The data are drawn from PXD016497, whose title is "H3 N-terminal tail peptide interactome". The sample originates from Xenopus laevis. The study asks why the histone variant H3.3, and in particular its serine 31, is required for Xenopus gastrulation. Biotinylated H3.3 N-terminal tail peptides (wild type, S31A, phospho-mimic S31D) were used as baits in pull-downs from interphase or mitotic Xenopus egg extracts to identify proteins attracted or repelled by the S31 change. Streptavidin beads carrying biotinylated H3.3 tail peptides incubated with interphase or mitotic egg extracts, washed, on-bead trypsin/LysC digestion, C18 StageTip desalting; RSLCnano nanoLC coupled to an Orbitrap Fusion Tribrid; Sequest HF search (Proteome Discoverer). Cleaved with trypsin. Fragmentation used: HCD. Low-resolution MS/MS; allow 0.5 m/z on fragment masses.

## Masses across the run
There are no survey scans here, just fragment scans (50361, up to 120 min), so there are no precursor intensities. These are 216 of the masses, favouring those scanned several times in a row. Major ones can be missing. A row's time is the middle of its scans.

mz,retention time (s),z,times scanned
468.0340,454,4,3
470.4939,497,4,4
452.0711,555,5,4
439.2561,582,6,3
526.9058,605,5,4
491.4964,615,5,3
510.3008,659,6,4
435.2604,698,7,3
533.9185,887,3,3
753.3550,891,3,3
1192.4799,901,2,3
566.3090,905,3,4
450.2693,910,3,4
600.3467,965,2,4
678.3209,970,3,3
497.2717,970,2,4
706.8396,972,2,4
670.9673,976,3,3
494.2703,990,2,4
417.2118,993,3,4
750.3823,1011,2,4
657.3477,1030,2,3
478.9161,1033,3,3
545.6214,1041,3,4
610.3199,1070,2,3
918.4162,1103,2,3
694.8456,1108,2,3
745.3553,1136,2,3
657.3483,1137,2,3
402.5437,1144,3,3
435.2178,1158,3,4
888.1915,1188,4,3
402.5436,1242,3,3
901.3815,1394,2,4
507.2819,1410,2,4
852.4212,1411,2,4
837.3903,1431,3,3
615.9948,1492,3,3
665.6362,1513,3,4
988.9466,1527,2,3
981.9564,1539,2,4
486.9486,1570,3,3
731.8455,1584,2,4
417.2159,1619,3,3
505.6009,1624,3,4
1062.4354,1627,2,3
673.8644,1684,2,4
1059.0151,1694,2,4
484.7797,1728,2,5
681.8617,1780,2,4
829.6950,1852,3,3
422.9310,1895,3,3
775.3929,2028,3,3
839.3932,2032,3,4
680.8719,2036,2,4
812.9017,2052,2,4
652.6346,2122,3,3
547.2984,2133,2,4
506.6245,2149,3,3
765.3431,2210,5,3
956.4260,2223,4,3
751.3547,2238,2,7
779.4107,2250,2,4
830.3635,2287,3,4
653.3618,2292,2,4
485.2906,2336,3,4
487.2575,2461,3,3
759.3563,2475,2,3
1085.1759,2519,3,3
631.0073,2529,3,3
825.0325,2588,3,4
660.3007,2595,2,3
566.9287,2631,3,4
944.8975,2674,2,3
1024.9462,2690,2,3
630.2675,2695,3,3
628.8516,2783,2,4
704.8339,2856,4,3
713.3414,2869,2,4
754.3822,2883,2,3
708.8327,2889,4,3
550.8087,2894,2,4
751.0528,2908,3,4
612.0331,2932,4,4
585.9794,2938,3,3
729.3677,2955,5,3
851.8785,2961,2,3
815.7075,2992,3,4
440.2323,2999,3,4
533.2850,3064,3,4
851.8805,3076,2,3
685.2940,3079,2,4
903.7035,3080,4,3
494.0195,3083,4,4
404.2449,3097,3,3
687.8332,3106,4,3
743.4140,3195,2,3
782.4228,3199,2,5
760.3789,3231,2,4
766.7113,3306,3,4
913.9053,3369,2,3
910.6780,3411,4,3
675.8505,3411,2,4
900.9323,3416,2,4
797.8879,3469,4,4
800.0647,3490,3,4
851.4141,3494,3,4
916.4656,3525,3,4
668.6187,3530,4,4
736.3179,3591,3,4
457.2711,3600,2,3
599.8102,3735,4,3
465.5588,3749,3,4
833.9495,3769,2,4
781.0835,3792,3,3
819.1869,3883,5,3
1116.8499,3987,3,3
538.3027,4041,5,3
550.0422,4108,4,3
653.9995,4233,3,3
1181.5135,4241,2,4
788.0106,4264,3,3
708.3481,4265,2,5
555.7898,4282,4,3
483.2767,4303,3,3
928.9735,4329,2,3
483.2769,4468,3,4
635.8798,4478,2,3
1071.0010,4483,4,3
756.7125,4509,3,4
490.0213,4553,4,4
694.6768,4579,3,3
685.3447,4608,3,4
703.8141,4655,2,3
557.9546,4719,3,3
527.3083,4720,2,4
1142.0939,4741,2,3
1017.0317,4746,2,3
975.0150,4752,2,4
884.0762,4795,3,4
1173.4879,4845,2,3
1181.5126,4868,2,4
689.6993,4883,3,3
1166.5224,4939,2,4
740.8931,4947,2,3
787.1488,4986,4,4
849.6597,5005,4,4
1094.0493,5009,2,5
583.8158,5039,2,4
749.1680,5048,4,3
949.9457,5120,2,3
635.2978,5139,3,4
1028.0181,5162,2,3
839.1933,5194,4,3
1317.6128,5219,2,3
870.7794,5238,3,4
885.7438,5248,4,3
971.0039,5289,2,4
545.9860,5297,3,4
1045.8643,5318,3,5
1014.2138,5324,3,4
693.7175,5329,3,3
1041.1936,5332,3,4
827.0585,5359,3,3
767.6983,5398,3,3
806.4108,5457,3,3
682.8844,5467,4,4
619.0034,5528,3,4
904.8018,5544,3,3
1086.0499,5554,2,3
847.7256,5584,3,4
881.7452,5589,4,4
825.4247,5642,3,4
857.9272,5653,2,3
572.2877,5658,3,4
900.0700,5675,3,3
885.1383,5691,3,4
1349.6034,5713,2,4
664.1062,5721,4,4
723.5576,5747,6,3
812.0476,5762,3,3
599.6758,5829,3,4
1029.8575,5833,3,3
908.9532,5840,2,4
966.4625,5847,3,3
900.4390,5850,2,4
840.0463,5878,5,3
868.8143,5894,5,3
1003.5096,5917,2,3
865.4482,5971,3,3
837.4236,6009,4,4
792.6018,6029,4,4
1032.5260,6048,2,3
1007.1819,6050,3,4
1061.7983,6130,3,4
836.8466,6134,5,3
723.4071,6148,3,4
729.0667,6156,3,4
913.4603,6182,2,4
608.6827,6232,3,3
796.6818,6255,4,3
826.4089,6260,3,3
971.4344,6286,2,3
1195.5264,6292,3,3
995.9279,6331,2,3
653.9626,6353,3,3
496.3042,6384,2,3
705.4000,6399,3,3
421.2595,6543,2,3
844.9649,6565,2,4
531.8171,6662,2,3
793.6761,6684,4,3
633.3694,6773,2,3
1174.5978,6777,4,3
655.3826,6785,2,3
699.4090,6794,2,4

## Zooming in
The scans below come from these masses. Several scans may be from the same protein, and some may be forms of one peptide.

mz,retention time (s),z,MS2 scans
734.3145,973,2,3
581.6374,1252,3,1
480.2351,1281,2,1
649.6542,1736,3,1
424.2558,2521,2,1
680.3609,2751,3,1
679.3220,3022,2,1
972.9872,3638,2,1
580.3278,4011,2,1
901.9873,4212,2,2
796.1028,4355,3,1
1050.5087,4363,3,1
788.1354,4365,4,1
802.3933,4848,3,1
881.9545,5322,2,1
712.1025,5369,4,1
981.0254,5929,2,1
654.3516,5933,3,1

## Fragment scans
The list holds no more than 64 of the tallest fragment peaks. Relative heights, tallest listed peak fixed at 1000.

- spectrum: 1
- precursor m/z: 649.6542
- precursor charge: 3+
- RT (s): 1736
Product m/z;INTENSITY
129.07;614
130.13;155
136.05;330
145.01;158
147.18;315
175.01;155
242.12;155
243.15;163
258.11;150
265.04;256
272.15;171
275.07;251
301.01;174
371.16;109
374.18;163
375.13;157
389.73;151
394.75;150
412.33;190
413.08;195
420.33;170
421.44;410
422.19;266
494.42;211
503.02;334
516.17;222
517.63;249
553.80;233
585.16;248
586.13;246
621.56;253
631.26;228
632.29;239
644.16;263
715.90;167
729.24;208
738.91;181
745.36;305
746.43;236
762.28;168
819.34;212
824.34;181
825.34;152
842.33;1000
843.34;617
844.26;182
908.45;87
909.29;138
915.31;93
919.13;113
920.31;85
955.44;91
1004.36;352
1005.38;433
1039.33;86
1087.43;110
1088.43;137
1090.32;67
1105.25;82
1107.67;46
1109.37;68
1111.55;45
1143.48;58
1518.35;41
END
Best candidate: ATQQHYQFTPTQNIGGR [high]
Fragment ions: y1+ = 175.01, y5+ = 516.17, y6+ = 644.16, y7+ = 745.36, y8+ = 842.33, y8++ = 421.44, y10+ = 1090.32, b3+ = 301.01, b6+ = 729.24, b8+ = 1004.36, b8++ = 503.02, b9-H2O+ = 1087.43, a2+ or y3++ = 145.01, y14++ or y8-H2O+ = 824.34, immonium Y = 136.05, y8+ isotope = 843.34

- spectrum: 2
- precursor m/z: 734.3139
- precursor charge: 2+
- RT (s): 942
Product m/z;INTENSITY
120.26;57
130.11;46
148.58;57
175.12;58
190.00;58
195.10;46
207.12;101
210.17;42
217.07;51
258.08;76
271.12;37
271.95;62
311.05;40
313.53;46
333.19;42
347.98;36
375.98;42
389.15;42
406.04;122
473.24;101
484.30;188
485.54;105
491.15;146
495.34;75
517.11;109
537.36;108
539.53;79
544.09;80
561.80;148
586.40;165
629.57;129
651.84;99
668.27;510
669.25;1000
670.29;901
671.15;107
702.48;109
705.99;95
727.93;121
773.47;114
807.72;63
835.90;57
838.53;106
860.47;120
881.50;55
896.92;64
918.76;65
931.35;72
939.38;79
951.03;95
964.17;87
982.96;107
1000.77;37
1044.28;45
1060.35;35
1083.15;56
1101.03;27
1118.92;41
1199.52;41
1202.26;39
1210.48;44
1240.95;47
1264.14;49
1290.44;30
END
Best candidate: [Acetyl]-M[Oxidation]DTMASPGKDNSR [fairly high]
Fragment ions: y1+ = 175.12, y4+ = 491.15, y7+ = 773.47, y8+ = 860.47, y9+ = 931.35, b1+ = 190.00, b3+ = 406.04, b4+ = 537.36, y4-H2O+ = 473.24

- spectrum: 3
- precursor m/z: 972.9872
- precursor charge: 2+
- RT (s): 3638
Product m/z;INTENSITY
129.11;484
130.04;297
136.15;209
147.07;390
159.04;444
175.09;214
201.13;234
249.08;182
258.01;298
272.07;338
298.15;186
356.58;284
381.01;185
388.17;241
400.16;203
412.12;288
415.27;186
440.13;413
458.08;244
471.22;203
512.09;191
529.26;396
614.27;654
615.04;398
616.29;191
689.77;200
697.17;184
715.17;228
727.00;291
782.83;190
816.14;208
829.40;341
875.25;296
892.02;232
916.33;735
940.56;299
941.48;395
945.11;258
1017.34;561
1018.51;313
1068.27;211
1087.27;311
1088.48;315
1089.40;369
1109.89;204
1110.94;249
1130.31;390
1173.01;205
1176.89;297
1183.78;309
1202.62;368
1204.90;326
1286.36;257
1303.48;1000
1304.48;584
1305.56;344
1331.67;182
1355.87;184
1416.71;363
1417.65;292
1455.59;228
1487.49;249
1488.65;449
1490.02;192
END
Best candidate: EAAWAITNATSGGTPEQIK [high]
Fragment ions: y1+ = 147.07, y3+ = 388.17, y5+ = 614.27, y8+ = 829.40, y9+ = 916.33, y10+ = 1017.34, y11+ = 1088.48, y12+ = 1202.62, y13+ = 1303.48, y14+ = 1416.71, b2+ = 201.13, b3+ = 272.07, b4+ = 458.08, b5+ = 529.26, b14+ = 1331.67, y1-H2O+ = 129.11, b4-H2O+ = 440.13, immonium W = 159.04, y10+ isotope = 1018.51, y13+ isotope = 1304.48, y14+ isotope = 1417.65

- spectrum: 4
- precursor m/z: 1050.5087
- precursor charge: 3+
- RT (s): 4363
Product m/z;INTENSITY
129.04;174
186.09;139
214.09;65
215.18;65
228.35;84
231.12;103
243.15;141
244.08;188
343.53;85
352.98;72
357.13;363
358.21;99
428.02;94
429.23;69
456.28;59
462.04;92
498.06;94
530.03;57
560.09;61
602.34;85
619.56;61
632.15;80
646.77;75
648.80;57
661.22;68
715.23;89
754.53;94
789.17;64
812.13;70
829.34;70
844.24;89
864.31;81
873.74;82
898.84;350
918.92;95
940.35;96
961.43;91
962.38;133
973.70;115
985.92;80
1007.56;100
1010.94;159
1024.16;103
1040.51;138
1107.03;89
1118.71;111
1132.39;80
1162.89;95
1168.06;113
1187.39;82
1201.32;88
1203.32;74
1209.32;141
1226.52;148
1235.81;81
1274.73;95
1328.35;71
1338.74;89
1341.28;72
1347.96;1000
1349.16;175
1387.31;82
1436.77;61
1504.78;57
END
Best candidate: IENVPFDVTVLHQSPAMAAQHGMVDNGSGK [fairly high]
Fragment ions: y5+ = 462.04, y9+ = 864.31, y17++ = 829.34, y19++ = 962.38, y22++ = 1118.71, y23++ = 1168.06, y26++ = 1347.96, y26+++ = 898.84, b2+ = 243.15, b3+ = 357.13, b4+ = 456.28, b17++ = 940.35, b19++ = 1010.94, y1-H2O+ = 129.04, y2-H2O+ = 186.09, y6-NH3+ = 560.09, y26-H2O++ = 1338.74, b3+ isotope = 358.21

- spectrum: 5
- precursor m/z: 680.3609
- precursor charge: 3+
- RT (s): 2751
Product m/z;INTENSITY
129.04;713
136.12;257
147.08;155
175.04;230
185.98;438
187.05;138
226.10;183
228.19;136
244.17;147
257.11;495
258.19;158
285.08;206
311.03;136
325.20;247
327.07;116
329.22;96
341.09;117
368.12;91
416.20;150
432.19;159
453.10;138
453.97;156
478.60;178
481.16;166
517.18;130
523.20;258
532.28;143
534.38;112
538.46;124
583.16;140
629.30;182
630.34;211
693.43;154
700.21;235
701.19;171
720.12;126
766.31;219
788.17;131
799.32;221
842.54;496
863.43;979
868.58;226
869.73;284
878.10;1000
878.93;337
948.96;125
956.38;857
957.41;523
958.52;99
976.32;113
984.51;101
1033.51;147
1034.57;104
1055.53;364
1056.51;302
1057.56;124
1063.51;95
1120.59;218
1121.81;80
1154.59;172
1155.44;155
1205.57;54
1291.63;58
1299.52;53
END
Best candidate: AGGVASGFTHVVPNDVDIKR [high]
Fragment ions: y1+ = 175.04, y3+ = 416.20, y5+ = 630.34, y8+ = 956.38, y9+ = 1055.53, y10+ = 1154.59, y11+ = 1291.63, y14++ = 799.32, y15++ = 842.54, y16++ = 878.10, b2+ = 129.04, b3+ = 185.98, b4+ = 285.08, b8-H2O+ = 629.30, a4+ = 257.11, b11+ or y19++ = 984.51, y8+ isotope = 957.41, y9+ isotope = 1056.51, y10+ isotope = 1155.44

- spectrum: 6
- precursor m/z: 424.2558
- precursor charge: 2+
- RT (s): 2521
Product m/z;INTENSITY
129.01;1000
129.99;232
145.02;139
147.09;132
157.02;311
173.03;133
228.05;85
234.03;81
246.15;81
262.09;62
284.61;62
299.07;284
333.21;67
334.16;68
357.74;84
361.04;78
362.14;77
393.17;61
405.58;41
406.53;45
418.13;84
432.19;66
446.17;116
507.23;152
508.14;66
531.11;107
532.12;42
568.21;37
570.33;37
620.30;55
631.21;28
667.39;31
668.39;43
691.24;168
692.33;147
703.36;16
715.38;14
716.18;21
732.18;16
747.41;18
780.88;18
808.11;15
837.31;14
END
Best candidate: GVAINFVK [fairly high]
Fragment ions: y1+ = 147.09, y2+ = 246.15, y3+ = 393.17, y4+ = 507.23, y5+ = 620.30, y6+ = 691.24, b2+ = 157.02, b3+ = 228.05, a2+ = 129.01, y4+ isotope = 508.14

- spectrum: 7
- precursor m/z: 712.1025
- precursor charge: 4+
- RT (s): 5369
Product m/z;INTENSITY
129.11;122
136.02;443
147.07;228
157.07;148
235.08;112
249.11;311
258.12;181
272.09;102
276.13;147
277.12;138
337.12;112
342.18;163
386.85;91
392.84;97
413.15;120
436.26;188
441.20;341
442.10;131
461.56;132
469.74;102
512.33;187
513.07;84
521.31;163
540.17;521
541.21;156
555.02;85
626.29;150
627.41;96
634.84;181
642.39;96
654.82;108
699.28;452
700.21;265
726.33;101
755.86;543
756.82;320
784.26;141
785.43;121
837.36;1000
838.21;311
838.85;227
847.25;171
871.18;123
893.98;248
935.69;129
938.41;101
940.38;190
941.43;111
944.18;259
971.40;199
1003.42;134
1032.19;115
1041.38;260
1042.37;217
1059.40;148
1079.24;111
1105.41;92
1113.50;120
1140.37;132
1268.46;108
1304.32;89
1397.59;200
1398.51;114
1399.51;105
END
Best candidate: GFHVVPFSSTIYIEQSDFREVMEK [high]
Fragment ions: y1+ = 147.07, y2+ = 276.13, y7+ = 938.41, y7++ = 469.74, y9+ = 1140.37, y10+ = 1268.46, y10++ = 634.84, y11+ = 1397.59, y11++ = 699.28, y12++ = 755.86, y13++ = 837.36, y14++ = 893.98, b3+ = 342.18, b4+ = 441.20, b5+ = 540.17, b7+ = 784.26, b7++ = 392.84, b8++ = 436.26, b10+ = 1059.40, y1-H2O+ = 129.11, y2-H2O+ = 258.12, b9-H2O+ = 940.38, b10-H2O+ = 1041.38, a4+ = 413.15, immonium Y = 136.02, b4+ isotope = 442.10, b5+ isotope = 541.21, b9-H2O+ isotope = 941.43, b10-H2O+ isotope = 1042.37, y11+ isotope = 1398.51

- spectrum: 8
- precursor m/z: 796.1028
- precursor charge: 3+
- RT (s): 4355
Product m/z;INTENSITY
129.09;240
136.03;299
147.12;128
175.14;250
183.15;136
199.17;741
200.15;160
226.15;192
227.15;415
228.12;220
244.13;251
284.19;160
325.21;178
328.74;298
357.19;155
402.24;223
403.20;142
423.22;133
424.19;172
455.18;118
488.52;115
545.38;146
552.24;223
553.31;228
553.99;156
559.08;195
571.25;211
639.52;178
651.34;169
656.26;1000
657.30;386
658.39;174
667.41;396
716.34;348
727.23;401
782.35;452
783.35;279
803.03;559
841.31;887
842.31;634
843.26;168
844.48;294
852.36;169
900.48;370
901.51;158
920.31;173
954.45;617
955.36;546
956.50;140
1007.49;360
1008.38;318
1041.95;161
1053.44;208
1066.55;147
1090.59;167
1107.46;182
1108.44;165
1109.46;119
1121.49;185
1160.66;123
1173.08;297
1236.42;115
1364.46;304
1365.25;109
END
Best candidate: LLSKEPNPPIDEVINAPGVVER [high]
Fragment ions: y1+ = 175.14, y5+ = 559.08, y6+ = 656.26, y6++ = 328.74, y7+ = 727.23, y8+ = 841.31, y9+ = 954.45, y10+ = 1053.44, y15++ = 803.03, b2+ = 227.15, b5+ = 571.25, b7+ = 782.35, b10++ = 545.38, b12++ = 667.41, b20++ = 1041.95, b4-H2O+ = 424.19, b5-H2O+ = 553.31, b6-NH3+ = 651.34, a2+ = 199.17, y6+ isotope = 657.30, b7+ isotope = 783.35

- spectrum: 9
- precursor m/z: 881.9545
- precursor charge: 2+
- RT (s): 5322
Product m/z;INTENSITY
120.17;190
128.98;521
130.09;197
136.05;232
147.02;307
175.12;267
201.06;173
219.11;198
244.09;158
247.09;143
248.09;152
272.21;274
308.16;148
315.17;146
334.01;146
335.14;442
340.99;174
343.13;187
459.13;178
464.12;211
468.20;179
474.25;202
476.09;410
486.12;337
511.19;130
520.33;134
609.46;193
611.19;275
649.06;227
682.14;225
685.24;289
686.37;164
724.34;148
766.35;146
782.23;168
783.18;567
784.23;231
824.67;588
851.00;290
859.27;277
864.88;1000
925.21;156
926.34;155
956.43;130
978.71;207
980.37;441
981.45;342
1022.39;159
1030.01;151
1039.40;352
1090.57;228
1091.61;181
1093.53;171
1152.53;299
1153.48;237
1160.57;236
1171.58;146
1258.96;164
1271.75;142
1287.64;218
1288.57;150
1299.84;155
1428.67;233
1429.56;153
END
Best candidate: DRPVEESLLLFEGMK [high]
Fragment ions: y1+ = 147.02, y3+ = 335.14, y4+ = 464.12, y5+ = 611.19, y6+ = 724.34, y8++ = 476.09, y14++ = 824.67, b4+ = 468.20, b9+ = 1039.40, b9++ = 520.33, b10+ = 1152.53, b12+ = 1428.67, y1-H2O+ = 128.98, b9-NH3+ = 1022.39, a2+ = 244.09, b10+ isotope = 1153.48, b12+ isotope = 1429.56

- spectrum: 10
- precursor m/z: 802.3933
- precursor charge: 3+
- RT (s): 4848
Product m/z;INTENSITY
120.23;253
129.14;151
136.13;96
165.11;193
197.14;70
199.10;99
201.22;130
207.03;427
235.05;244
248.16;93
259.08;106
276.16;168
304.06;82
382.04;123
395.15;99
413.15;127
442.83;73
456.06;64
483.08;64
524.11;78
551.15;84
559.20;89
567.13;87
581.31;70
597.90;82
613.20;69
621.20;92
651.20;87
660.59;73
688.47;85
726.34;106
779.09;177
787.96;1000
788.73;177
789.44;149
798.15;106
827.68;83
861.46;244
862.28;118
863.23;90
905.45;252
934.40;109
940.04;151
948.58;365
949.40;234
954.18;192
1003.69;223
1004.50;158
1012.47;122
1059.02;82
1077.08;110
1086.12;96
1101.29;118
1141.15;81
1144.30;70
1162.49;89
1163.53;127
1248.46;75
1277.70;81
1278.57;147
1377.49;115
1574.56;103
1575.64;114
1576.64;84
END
Best candidate: SFFQSSFPTVDEVNSLRSETK [high]
Fragment ions: y2+ = 248.16, y8+ = 934.40, y10+ = 1162.49, y11+ = 1277.70, y14++ = 787.96, y15++ = 861.46, y16++ = 905.45, y17++ = 948.58, y19++ = 1086.12, b2+ = 235.05, b3+ = 382.04, y1-H2O+ = 129.14, y14-H2O++ = 779.09, y18-H2O++ = 1003.69, y19-H2O++ = 1077.08, b11-H2O++ = 613.20, a2+ = 207.03, y18++ or b9-NH3+ = 1012.47, immonium F = 120.23

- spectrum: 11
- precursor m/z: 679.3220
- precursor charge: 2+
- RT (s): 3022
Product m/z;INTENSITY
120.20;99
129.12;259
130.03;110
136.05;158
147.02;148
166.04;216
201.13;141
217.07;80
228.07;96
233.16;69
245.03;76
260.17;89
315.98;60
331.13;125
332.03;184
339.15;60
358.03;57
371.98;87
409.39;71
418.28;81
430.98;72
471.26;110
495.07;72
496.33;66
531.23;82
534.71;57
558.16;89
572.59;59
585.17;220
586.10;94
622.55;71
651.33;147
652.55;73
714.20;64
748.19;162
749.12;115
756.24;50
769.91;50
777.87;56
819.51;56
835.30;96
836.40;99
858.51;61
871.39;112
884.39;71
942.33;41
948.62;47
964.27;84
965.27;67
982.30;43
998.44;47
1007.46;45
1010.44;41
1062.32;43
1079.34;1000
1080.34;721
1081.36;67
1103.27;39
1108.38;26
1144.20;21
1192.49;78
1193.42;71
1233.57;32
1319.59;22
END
Best candidate: RSQVNYSEDIF [high]
Fragment ions: y1+ = 166.04, b3+ = 371.98, b4+ = 471.26, b5+ = 585.17, b6+ = 748.19, b7+ = 835.30, b7++ = 418.28, b8+ = 964.27, b9+ = 1079.34, b10+ = 1192.49, b9-NH3+ = 1062.32, a1+ = 129.12, immonium F = 120.20, immonium Y = 136.05, b5+ isotope = 586.10, b9+ isotope = 1080.34, b10+ isotope = 1193.42

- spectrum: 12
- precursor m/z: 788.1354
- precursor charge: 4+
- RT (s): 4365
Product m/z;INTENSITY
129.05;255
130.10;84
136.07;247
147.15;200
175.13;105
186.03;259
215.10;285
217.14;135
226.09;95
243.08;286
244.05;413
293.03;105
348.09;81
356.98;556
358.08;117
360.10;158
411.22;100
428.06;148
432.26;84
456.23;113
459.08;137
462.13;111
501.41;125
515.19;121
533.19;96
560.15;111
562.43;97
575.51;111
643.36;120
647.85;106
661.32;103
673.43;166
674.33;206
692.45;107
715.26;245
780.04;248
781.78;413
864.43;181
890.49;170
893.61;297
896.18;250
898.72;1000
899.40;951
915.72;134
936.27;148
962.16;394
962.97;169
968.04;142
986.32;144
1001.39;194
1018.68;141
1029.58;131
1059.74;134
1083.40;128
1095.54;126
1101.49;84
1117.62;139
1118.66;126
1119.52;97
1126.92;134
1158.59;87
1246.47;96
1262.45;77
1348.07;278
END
Same neutral mass as scan 4, in a different charge state and at about the same time. The peaks in common include scan 4's b2+, b3+, b4+, y5+, y9+, y19++, y26++ and y26+++.
Best candidate: IENVPFDVTVLHQSPAMAAQHGMVDNGSGK [fairly high]
Fragment ions: y1+ = 147.15, y4+ = 348.09, y5+ = 462.13, y9+ = 864.43, y10+ = 1001.39, y10++ = 501.41, y18++ = 893.61, y19++ = 962.16, y20++ = 1018.68, y26++ = 1348.07, y26+++ = 898.72, b2+ = 243.08, b3+ = 356.98, b4+ = 456.23, b22+++ = 781.78, y1-H2O+ = 129.05, y2-H2O+ = 186.03, y6-NH3+ = 560.15, a2+ = 215.10, b3+ isotope = 358.08

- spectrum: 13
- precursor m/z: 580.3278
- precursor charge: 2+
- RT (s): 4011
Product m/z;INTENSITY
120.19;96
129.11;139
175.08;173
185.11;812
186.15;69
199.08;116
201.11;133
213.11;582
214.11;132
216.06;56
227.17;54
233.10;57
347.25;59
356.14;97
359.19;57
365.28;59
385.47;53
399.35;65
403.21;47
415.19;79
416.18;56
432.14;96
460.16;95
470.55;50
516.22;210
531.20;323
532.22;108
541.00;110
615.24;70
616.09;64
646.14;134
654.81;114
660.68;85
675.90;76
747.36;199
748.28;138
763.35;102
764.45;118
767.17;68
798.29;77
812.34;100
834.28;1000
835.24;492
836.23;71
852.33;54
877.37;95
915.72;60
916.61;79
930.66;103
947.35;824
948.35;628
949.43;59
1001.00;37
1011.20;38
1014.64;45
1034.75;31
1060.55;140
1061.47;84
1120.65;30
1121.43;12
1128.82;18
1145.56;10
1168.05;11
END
Best candidate: VLISTDVWAR [high]
Fragment ions: y1+ = 175.08, y3+ = 432.14, y4+ = 531.20, y5+ = 646.14, y6+ = 747.36, y7+ = 834.28, y8+ = 947.35, y9+ = 1060.55, b2+ = 213.11, y3-NH3+ = 415.19, a2+ = 185.11, y4+ isotope = 532.22, y7+ isotope = 835.24, y8+ isotope = 948.35, y9+ isotope = 1061.47

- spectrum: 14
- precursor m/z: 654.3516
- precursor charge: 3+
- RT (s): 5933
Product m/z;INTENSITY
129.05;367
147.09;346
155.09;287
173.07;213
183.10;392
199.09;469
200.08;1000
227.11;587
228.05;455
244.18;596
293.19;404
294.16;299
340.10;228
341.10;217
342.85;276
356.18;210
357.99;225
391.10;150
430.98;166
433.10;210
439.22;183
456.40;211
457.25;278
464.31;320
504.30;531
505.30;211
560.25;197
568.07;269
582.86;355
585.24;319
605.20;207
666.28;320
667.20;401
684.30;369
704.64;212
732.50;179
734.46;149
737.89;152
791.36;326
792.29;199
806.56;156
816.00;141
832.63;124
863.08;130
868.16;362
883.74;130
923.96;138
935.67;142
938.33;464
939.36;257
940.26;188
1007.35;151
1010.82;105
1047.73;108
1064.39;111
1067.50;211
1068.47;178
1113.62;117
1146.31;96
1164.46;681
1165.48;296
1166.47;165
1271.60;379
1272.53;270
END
Best candidate: QTQVQVLPEFGETPLFK [high]
Fragment ions: y1+ = 147.09, y2+ = 294.16, y4+ = 504.30, y6+ = 734.46, y7+ = 791.36, y8+ = 938.33, y9+ = 1067.50, y10+ = 1164.46, y10++ = 582.86, b3+ = 357.99, b4+ = 457.25, b5+ = 585.24, b6+ = 684.30, y1-H2O+ = 129.05, b3-H2O+ = 340.10, b6-H2O+ = 666.28, y5+ or b11-H2O++ = 605.20, y4+ isotope = 505.30, y7+ isotope = 792.29, y8+ isotope = 939.36, y9+ isotope = 1068.47, y10+ isotope = 1165.48

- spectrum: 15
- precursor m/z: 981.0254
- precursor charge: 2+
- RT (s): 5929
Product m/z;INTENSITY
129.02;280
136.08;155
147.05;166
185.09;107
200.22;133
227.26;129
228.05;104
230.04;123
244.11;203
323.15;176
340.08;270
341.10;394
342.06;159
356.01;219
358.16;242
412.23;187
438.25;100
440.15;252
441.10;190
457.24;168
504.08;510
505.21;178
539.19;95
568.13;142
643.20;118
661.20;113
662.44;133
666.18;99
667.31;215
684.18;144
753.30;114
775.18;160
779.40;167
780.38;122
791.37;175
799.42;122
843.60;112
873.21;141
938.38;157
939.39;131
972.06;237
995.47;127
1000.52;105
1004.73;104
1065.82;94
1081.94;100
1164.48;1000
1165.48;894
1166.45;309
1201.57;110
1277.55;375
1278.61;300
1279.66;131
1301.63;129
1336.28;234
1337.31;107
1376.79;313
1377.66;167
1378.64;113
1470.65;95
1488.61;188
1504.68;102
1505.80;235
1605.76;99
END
The same neutral mass as scan 14, in a different charge state and at about the same time. The peaks in common include that scan's b3+, b4+, b6+, y1+, y4+, y7+, y8+ and y10+.
Best candidate: QTQVQVLPEFGETPLFK [high]
Fragment ions: y1+ = 147.05, y4+ = 504.08, y7+ = 791.37, y8+ = 938.38, y10+ = 1164.48, y11+ = 1277.55, y12+ = 1376.79, y13+ = 1504.68, b2+ = 230.04, b3+ = 358.16, b4+ = 457.24, b6+ = 684.18, y1-H2O+ = 129.02, b3-H2O+ = 340.08, b3-NH3+ = 341.10, b4-NH3+ = 440.15, b5-NH3+ = 568.13, b6-H2O+ = 666.18, b6-NH3+ = 667.31, b7-H2O+ = 779.40, prec-H2O++ = 972.06, y4+ isotope = 505.21, y10+ isotope = 1165.48, y11+ isotope = 1278.61, y12+ isotope = 1377.66

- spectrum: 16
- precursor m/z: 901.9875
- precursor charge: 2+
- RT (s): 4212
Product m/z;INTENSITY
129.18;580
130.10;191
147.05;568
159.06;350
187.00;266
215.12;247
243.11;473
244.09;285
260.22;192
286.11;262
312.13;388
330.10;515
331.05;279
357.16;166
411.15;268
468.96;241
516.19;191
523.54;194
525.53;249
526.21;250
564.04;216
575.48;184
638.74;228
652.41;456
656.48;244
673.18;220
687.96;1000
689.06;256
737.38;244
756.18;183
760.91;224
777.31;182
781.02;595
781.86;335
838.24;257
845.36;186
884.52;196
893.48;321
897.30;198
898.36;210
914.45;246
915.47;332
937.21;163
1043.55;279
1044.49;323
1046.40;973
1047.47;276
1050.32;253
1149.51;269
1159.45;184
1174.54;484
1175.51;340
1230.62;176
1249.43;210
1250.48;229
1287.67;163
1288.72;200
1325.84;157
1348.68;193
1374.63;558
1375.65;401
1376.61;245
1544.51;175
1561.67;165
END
Best candidate: LESVSLMEQLRGEALK [high]
Fragment ions: y1+ = 147.05, y2+ = 260.22, y8+ = 914.45, y9+ = 1043.55, y10+ = 1174.54, y11+ = 1287.67, y12+ = 1374.63, y12++ = 687.96, y13++ = 737.38, y14++ = 781.02, y15++ = 845.36, b2+ = 243.11, b3+ = 330.10, b5+ = 516.19, b3-H2O+ = 312.13, b4-H2O+ = 411.15, a2+ = 215.12, y10+ isotope = 1175.51, y12+ isotope = 1375.65

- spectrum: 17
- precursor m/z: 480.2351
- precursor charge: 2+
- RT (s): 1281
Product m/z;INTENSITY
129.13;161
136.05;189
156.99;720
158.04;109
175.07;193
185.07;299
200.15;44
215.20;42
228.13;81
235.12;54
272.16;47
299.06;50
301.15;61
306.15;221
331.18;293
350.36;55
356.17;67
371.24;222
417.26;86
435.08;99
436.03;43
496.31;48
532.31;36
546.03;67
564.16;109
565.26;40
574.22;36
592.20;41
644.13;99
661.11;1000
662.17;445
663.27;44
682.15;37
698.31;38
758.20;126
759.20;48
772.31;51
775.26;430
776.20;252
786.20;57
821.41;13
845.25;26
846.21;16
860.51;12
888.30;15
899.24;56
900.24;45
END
Best candidate: ALNPEEMR [high]
Fragment ions: y1+ = 175.07, y2+ = 306.15, y3+ = 435.08, y4+ = 564.16, y5+ = 661.11, y5++ = 331.18, y6+ = 775.26, b2+ = 185.07, b3+ = 299.06, y5-NH3+ = 644.13, y6-NH3+ = 758.20, a2+ or y1-H2O+ = 156.99, y4+ isotope = 565.26, y5+ isotope = 662.17, y6-NH3+ isotope = 759.20, y6+ isotope = 776.20

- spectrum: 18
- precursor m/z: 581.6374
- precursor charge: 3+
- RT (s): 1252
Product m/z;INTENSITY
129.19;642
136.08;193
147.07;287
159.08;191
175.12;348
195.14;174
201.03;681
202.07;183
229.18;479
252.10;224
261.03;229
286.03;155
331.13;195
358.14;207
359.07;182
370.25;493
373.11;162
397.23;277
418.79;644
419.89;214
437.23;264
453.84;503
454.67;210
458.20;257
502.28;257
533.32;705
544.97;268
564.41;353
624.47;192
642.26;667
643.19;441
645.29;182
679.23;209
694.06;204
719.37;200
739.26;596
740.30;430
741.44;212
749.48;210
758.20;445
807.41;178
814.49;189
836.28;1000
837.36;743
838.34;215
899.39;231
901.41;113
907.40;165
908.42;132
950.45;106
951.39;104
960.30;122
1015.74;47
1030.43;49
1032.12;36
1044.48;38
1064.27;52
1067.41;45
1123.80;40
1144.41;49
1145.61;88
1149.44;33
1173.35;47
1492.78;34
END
Best candidate: VEEIKGHNPPPSPWR [high]
Fragment ions: y1+ = 175.12, y3+ = 458.20, y5+ = 642.26, y6+ = 739.26, y6++ = 370.25, y7+ = 836.28, y7++ = 418.79, y8+ = 950.45, y10+ = 1144.41, y13++ = 758.20, b2+ = 229.18, b3+ = 358.14, b7++ = 397.23, b8+ = 907.40, a2+ = 201.03, immonium W = 159.08

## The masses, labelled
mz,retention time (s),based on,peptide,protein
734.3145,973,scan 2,[Acetyl]-M[Oxidation]DTMASPGKDNSR,kpna6.L
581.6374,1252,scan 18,VEEIKGHNPPPSPWR,Glutamine--tRNA ligase (A0A974HMJ7)
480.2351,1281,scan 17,ALNPEEMR,kpna6.L
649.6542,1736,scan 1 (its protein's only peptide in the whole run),ATQQHYQFTPTQNIGGR,prkdc (rests on one peptide)
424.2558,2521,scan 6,GVAINFVK,eif4a3-a (or a close relative)
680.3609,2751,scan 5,AGGVASGFTHVVPNDVDIKR,gsn.L
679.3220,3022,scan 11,RSQVNYSEDIF,nelfe.S
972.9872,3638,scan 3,EAAWAITNATSGGTPEQIK,a variant or close relative of kpna6.L
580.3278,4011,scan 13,VLISTDVWAR,eif4a3-a (or a close relative)
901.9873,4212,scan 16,LESVSLMEQLRGEALK,Glutamine--tRNA ligase (A0A974HMJ7)
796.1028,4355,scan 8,LLSKEPNPPIDEVINAPGVVER,kpna6.L
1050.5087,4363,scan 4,IENVPFDVTVLHQSPAMAAQHGMVDNGSGK,gsn.L
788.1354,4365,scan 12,IENVPFDVTVLHQSPAMAAQHGMVDNGSGK,gsn.L
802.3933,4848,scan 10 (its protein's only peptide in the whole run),SFFQSSFPTVDEVNSLRSETK,zhx3.S (rests on one peptide)
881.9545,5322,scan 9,DRPVEESLLLFEGMK,Glutamine--tRNA ligase (A0A974HMJ7)
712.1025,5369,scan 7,GFHVVPFSSTIYIEQSDFREVMEK,Glutamine--tRNA ligase (A0A974HMJ7)
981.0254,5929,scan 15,QTQVQVLPEFGETPLFK,gsn.L
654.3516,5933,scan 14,QTQVQVLPEFGETPLFK,gsn.L

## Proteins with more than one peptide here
- Scans 2, 3, 8 and 17: 4 peptides of Importin subunit alpha (kpna6.L, Q70PC5) or of its close relatives.
- Scans 4, 5, 12, 14 and 15: 3 peptides of Gelsolin (gsn.L, A0A8J1LI29). These scans cover residues 152-171, 357-373 and 400-429 of its 769 residues.
- Scans 6 and 13: 2 peptides of Eukaryotic initiation factor 4A-III-A (eif4a3-a, Q5U526). These scans cover residues 334-343 and 379-386 of its 415 residues. Each could also come from a close relative.
- Scans 7, 9, 16 and 18: 4 peptides of Glutamine--tRNA ligase (XELAEV_18025932mg, A0A974HMJ7). These scans cover residues 212-227, 359-388 and 599-622 of its 778 residues.